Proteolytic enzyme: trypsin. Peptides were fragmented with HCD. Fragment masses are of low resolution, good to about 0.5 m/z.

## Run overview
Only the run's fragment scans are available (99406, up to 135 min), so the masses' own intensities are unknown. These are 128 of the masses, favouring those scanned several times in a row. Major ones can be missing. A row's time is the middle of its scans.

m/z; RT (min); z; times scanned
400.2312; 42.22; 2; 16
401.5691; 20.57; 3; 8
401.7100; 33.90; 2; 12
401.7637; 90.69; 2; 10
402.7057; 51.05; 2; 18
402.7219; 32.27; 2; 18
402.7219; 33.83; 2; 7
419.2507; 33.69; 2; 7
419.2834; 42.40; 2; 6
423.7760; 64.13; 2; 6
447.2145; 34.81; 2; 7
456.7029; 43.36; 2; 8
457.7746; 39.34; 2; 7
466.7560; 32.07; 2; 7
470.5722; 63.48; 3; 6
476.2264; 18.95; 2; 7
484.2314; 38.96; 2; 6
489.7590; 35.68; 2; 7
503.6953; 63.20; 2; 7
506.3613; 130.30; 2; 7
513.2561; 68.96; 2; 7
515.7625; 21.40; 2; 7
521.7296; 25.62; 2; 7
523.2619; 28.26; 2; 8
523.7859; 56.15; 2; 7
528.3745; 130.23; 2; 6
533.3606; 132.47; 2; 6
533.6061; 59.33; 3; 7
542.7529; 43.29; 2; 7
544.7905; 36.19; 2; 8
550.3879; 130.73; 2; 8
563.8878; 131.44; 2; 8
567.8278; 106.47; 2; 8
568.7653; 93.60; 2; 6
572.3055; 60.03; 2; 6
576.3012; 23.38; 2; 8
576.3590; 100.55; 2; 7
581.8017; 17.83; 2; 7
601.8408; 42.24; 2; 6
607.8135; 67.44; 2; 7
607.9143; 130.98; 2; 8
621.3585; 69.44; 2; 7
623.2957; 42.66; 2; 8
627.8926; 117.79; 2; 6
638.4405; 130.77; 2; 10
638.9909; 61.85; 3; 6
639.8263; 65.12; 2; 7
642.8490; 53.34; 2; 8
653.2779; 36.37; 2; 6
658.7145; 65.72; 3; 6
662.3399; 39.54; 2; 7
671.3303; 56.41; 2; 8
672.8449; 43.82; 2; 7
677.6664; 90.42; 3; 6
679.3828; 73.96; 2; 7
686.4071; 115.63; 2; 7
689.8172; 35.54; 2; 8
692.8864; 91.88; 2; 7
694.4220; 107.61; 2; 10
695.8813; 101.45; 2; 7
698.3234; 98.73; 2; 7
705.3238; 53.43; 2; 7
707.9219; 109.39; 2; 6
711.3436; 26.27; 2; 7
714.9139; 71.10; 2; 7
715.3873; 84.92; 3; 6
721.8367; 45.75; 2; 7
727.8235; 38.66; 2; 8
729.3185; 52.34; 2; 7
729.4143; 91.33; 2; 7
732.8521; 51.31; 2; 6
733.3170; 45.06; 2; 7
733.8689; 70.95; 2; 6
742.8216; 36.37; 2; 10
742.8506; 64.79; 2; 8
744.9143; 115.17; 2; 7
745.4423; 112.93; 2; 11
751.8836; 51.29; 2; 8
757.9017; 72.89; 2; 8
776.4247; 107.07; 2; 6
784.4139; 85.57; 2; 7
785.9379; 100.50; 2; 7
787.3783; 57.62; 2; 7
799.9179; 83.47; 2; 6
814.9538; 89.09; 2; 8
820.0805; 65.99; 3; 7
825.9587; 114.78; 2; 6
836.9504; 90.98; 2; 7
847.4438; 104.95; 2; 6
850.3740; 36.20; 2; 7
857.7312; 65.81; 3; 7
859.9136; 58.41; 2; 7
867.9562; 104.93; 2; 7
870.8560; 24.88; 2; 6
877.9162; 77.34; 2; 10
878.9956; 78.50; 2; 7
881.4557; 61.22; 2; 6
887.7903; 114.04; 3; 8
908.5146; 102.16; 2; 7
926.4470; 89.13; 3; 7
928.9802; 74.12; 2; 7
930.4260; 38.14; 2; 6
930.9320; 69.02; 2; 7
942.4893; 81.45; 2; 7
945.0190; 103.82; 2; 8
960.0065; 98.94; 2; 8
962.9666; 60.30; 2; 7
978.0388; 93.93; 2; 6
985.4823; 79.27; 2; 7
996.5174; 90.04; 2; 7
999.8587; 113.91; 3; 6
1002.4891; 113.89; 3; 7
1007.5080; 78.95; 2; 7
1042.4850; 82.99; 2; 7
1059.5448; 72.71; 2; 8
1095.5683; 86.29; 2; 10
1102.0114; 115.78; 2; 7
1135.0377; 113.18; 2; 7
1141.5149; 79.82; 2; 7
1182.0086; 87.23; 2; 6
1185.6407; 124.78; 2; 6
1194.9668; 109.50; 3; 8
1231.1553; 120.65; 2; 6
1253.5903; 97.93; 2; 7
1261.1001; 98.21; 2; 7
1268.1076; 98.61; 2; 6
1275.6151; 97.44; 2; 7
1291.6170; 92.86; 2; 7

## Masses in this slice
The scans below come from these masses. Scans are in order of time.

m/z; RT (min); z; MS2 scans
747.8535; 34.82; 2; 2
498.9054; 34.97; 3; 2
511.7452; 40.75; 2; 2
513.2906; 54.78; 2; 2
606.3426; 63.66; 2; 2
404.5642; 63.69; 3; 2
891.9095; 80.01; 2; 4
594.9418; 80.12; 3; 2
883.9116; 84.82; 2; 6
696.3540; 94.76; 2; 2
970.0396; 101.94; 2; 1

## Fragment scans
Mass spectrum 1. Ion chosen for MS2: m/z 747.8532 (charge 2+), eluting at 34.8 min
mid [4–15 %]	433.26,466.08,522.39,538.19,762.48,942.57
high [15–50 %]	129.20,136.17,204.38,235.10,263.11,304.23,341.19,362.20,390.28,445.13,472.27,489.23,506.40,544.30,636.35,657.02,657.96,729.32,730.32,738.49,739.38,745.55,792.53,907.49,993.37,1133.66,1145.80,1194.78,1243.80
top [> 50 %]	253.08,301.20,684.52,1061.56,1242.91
Annotated peaks: y2 +GK = 204.38, y3 +P = 301.20, y9(2+) = 466.08, y11 +NT = 1145.80, y12 +P = 1242.91, b2 +DH = 253.08, b6 = 636.35, b11 = 1194.78, y1-H2O = 129.20, b2-H2O = 235.10, b10-H2O = 1061.56, y12 M+1 = 1243.80
Leading candidate: DHPNTAC[Carbamidomethyl]IVADPGK 90%

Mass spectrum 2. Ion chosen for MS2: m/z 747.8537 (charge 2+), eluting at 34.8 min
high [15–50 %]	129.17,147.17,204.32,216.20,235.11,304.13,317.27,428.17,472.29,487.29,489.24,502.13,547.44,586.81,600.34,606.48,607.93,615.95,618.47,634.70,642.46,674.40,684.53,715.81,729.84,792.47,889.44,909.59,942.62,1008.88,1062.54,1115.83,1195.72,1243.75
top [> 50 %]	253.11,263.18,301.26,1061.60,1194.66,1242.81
The same precursor as scan 1 and at about the same time. Recurring here: scan 1's b2, b11, y2, y3 and y12.
Annotated peaks: y1 +K = 147.17, y2 +G = 204.32, y3 +P = 301.26, y5 +AD = 487.29, y12 = 1242.81, b2 +DH = 253.11, b8 = 909.59, b11 +VAD = 1194.66, y1-H2O = 129.17, b2-H2O = 235.11, b5-H2O = 547.44, b6-H2O = 618.47, b10-H2O = 1061.60, b10-H2O M+1 = 1062.54, b11 M+1 = 1195.72, y12 M+1 = 1243.75
Leading candidate: DHPNTAC[Carbamidomethyl]IVADPGK 90%

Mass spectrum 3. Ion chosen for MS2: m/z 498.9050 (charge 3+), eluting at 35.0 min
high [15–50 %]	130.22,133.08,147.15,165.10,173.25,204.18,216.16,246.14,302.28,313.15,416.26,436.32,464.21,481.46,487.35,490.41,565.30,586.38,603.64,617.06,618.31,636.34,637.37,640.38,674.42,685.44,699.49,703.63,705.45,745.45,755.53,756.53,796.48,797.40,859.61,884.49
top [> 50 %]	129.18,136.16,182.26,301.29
Same neutral mass as scan 2, at another charge and at about the same time. Shared peaks include that scan's y1, y2, y3 and y5.
Annotated peaks: y1 +K = 147.15, y2 +G = 204.18, y3 +P = 301.29, y4 +D = 416.26, y5 +A = 487.35, y6 +V = 586.38, y7 +I = 699.49, y8 +C[Carbamidomethyl] = 859.61, b4 = 464.21, b5 +T = 565.30, b6 +A = 636.34, b7 +C[Carbamidomethyl] = 796.48, y1-H2O = 129.18, b6-H2O = 618.31, b7 M+1 = 797.40
Leading candidate: DHPNTAC[Carbamidomethyl]IVADPGK 99%

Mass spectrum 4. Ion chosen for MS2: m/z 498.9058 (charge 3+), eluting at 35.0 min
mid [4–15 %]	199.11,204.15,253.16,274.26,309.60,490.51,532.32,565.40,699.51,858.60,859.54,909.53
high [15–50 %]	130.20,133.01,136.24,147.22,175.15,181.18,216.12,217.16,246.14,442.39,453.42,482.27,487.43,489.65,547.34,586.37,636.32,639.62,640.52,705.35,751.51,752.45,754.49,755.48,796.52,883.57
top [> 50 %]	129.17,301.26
Same precursor as scan 3 and at about the same time. Recurring here: that scan's b7, y1, y2, y3, y5, y6, y7 and y8.
Annotated peaks: y1 +K = 147.22, y2 +G = 204.15, y3 +P = 301.26, y5 +AD = 487.43, y6 +V = 586.37, y7 +I = 699.51, y8 +C[Carbamidomethyl] = 859.54, b2 +DH = 253.16, b5 +PNT = 565.40, b6 +A = 636.32, b7 +C[Carbamidomethyl] = 796.52, b8 +I = 909.53, y1-H2O = 129.17, b5-H2O = 547.34
Leading candidate: DHPNTAC[Carbamidomethyl]IVADPGK 99%

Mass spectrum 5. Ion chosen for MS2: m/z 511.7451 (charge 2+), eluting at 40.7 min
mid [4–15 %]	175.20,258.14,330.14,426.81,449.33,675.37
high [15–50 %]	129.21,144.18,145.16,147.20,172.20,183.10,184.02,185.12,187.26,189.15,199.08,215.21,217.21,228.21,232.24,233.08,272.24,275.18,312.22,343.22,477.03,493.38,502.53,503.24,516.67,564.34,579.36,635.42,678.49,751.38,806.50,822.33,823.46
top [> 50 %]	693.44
Annotated peaks: y1 +K = 147.20, y2 +Q = 275.18, y5 +SAM = 564.34, y6 +E = 693.44, y7 +L = 806.50, b2 +DT = 217.21, b3 +L = 330.14, y1-H2O = 129.21, y6-H2O = 675.37, b2-H2O = 199.08, b3-H2O = 312.22, a2 = 189.15
Leading candidate: DTLESAMQK 99%

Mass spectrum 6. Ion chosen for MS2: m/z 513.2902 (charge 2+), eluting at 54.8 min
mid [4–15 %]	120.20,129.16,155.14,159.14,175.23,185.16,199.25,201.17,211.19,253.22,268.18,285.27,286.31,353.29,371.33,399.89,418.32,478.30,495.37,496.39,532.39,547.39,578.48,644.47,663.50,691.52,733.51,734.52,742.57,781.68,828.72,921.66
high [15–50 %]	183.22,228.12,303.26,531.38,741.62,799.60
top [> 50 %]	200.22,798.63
Annotated peaks: y1 +R = 175.23, y2 +Q = 303.26, y3 +D = 418.32, y4 +L = 531.38, y5 +I = 644.47, y6 +P = 741.62, y6(2+) = 371.33, y7 +G = 798.63, y7(2+) = 399.89, b2 +NL = 228.12, b3 +G = 285.27, b5 +PI = 495.37, b2-NH3 = 211.19, b3-NH3 = 268.18, b5-NH3 = 478.30, a2 = 200.22, y4 M+1 = 532.39, y6 M+1 = 742.57, y7 M+1 = 799.60
Leading candidate: NLGPILDQR 99%

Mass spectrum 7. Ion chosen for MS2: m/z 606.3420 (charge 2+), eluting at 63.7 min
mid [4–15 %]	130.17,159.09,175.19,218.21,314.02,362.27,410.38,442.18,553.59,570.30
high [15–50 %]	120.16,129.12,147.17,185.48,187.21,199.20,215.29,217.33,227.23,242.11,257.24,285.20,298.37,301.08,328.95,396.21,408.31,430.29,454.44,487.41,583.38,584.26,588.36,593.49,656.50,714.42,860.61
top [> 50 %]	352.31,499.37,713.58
Annotated peaks: y1 +K = 147.17, y4 +VAL = 430.29, y7 +PAD = 713.58, y8 +F = 860.61, b2 +TI = 215.29, b3 +H = 352.31, b4 +F = 499.37, y1-H2O = 129.12, a2 = 187.21, imm F = 120.16, y7 M+1 = 714.42
Leading candidate: TIHFPADVALK 99%

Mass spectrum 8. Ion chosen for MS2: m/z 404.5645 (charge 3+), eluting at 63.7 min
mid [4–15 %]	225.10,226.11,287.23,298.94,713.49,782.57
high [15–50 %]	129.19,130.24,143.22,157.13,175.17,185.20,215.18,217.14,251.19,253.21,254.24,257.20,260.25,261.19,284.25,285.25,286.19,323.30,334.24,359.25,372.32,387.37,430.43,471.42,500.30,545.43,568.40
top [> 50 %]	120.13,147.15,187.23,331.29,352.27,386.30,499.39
The same neutral mass as scan 7, at another charge and at about the same time. The peaks in common include scan 7's b2, b3, y1, y4 and y7.
Annotated peaks: y1 +K = 147.15, y2 +L = 260.25, y3 +A = 331.29, y4 +V = 430.43, y5 +D = 545.43, y7 +PA = 713.49, b2 +TI = 215.18, b3 +H = 352.27, b5(2+) +FP = 298.94, b7 +AD = 782.57, y1-H2O = 129.19, a2 = 187.23, b6(2+) or b3-H2O = 334.24, y9(2+) or b4 = 499.39, imm F = 120.13
Leading candidate: TIHFPADVALK 99%

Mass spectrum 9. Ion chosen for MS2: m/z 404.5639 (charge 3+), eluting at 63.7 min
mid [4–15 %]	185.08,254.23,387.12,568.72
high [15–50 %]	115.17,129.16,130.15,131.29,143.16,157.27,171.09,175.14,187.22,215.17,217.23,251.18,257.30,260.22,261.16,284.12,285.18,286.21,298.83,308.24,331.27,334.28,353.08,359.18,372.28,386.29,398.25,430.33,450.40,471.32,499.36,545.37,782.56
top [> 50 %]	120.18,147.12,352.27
The same neutral mass as scan 7, at another charge and at about the same time. The peaks in common include that scan's b2, b3, y1 and y4.
Annotated peaks: y1 +K = 147.12, y2 +L = 260.22, y3 +A = 331.27, y4 +V = 430.33, y5 +D = 545.37, b2 +TI = 215.17, b3 +H = 352.27, b5(2+) +FP = 298.83, b7 +AD = 782.56, y1-H2O = 129.16, a2 = 187.22, a4 = 471.32, b6(2+) or b3-H2O = 334.28, y9(2+) or b4 = 499.36, imm F = 120.18, b3 M+1 = 353.08
Leading candidate: TIHFPADVALK 99%

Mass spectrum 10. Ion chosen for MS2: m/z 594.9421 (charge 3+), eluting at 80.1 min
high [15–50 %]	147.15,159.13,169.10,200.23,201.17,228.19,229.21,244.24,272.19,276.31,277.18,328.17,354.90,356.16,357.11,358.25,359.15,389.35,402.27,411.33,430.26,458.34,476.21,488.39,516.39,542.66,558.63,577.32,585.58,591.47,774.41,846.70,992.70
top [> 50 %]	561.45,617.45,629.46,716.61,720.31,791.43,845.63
Annotated peaks: y1 +K = 147.15, y2 +E = 276.31, y3 +L = 389.35, y4 +V = 488.39, y5 +E = 617.45, y6 +V = 716.61, y7 +E = 845.63, y8 +F = 992.70, b4 = 476.21, b5 +D = 591.47, b6 +E = 720.31, b7 +A = 791.43, b4-H2O = 458.34, b7-NH3 = 774.41, y7 M+1 = 846.70
Leading candidate: M[Oxidation]QEADEAFEVEVLEK 99%

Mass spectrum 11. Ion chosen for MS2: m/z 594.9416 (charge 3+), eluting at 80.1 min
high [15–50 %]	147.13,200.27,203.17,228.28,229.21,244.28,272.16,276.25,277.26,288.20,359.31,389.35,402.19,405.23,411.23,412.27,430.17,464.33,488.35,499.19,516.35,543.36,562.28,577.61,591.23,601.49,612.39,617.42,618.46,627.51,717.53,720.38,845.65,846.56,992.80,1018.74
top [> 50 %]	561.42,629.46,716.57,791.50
The same precursor as scan 10 and at about the same time. Shared peaks include scan 10's b6, b7, y1, y3, y4, y5, y6 and y7.
Annotated peaks: y1 +K = 147.13, y3 +LE = 389.35, y4 +V = 488.35, y5 +E = 617.42, y6 +V = 716.57, y7 +E = 845.65, b3 +M[Oxidation]QE = 405.23, b3(2+) = 203.17, b5 +AD = 591.23, b6 +E = 720.38, b7 +A = 791.50, y2 or b2 = 276.25, y6 M+1 = 717.53, y7 M+1 = 846.56
Leading candidate: M[Oxidation]QEADEAFEVEVLEK 99%

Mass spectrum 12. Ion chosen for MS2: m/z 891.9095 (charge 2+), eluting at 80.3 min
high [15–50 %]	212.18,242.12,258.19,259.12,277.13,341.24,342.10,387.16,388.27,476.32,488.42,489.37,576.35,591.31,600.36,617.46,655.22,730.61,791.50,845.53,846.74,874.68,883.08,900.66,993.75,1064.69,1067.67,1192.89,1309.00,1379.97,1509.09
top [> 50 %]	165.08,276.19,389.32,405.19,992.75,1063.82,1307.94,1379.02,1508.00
The same neutral mass as scan 10, at another charge and at about the same time. Recurring here: scan 10's b4, b5, b7, y3, y4, y5, y7 and y8.
Annotated peaks: y3 +LEK = 389.32, y4 +V = 488.42, y5 +E = 617.46, y7 +EV = 845.53, y8 +F = 992.75, y9 +A = 1063.82, y10 +E = 1192.89, y11 +D = 1307.94, y12 +A = 1379.02, y13 +E = 1508.00, b3 +M[Oxidation]QE = 405.19, b4 +A = 476.32, b5 +D = 591.31, b7 +EA = 791.50, b9 +FE = 1067.67, y5-NH3 = 600.36, b2-NH3 = 259.12, b3-H2O = 387.16, b3-NH3 = 388.27, b2-H2O or y2-H2O = 258.19, y2 or b2 = 276.19, prec-H2O(2+) = 883.08, y8 M+1 = 993.75, y9 M+1 = 1064.69, y11 M+1 = 1309.00, y12 M+1 = 1379.97, y13 M+1 = 1509.09
Leading candidate: M[Oxidation]QEADEAFEVEVLEK 99%

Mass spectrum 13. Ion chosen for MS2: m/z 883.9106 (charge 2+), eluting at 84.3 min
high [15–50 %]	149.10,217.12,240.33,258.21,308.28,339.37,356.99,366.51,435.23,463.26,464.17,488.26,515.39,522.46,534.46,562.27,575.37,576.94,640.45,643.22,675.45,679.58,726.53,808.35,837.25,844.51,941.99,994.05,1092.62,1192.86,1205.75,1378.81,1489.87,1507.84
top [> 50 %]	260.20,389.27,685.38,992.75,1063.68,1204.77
Compared with scan 12, this peptide measures about 16.00 Da lighter. The peaks in common include scan 12's y8, y9, y10, y12 and y13. Moved by the same mass: scan 12's b5 to 575.37.
Annotated peaks: y8 = 992.75, y9 +A = 1063.68, y10 +E = 1192.86, y12 +AD = 1378.81, y13 +E = 1507.84, b2 +MQ = 260.20, b5 +EAD = 575.37, y2-H2O = 258.21, y13-H2O = 1489.87, b3 or y3 = 389.27
Leading candidate: MQEADEAFEVEVLEK 99%

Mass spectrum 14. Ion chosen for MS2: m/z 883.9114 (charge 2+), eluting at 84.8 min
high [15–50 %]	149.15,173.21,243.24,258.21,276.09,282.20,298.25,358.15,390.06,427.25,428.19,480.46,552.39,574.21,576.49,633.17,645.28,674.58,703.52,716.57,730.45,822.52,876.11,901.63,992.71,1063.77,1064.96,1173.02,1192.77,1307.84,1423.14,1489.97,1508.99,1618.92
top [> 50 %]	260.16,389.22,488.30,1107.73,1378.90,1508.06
Same precursor as scan 13. Recurring here: that scan's b2, y8, y9, y10, y12 and y13.
Annotated peaks: y2 +EK = 276.09, y4 +VL = 488.30, y6 +VE = 716.57, y8 +FE = 992.71, y9 +A = 1063.77, y10 +E = 1192.77, y11 +D = 1307.84, y12 +A = 1378.90, y13 +E = 1508.06, b2 +MQ = 260.16, y2-H2O = 258.21, y13-H2O = 1489.97, b2-NH3 = 243.24, b3 or y3 = 389.22, y13 M+1 = 1508.99
Leading candidate: MQEADEAFEVEVLEK 99%

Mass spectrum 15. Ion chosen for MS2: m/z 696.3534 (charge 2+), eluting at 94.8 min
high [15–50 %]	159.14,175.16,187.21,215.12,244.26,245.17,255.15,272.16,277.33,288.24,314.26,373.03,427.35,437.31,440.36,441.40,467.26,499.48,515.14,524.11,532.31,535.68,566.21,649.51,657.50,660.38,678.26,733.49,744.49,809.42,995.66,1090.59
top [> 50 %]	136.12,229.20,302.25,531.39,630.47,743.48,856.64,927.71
Annotated peaks: y1 +R = 175.16, y2 +P = 272.16, y5 +GAM = 531.39, y6 +V = 630.47, y7 +L = 743.48, y8 +L = 856.64, y9 +A = 927.71, y10 +Y = 1090.59, b2 +DA = 187.21, b3 +D = 302.25, b6 +YAL = 649.51, a2 = 159.14, a4 = 437.31, imm Y = 136.12, y5 M+1 = 532.31
Leading candidate: DADYALLVGAMPR 99%

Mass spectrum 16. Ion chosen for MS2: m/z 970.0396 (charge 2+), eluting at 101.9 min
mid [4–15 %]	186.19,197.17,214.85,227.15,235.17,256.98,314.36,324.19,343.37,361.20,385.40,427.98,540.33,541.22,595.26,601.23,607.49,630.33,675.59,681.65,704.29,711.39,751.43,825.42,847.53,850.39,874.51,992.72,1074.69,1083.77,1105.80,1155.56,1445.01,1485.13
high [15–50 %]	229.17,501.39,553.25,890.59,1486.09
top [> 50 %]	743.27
Annotated peaks: y10 = 992.72, y11 +I = 1105.80, y11(2+) = 553.25, y15(2+) = 743.27, b2 +LI = 227.15, b3 +P = 324.19, y2-H2O = 186.19, y8-NH3 = 847.53
Leading candidate: LIPMPPGQIAGGEILFTGK 90%

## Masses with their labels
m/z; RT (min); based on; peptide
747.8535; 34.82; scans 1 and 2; DHPNTAC[Carbamidomethyl]IVADPGK
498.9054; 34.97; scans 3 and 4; DHPNTAC[Carbamidomethyl]IVADPGK
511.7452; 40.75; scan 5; DTLESAMQK
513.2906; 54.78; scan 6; NLGPILDQR
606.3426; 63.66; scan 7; TIHFPADVALK
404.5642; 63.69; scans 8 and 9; TIHFPADVALK
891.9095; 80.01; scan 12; M[Oxidation]QEADEAFEVEVLEK
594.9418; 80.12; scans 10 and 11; M[Oxidation]QEADEAFEVEVLEK
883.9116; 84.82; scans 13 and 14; MQEADEAFEVEVLEK
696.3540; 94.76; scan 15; DADYALLVGAMPR
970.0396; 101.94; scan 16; LIPMPPGQIAGGEILFTGK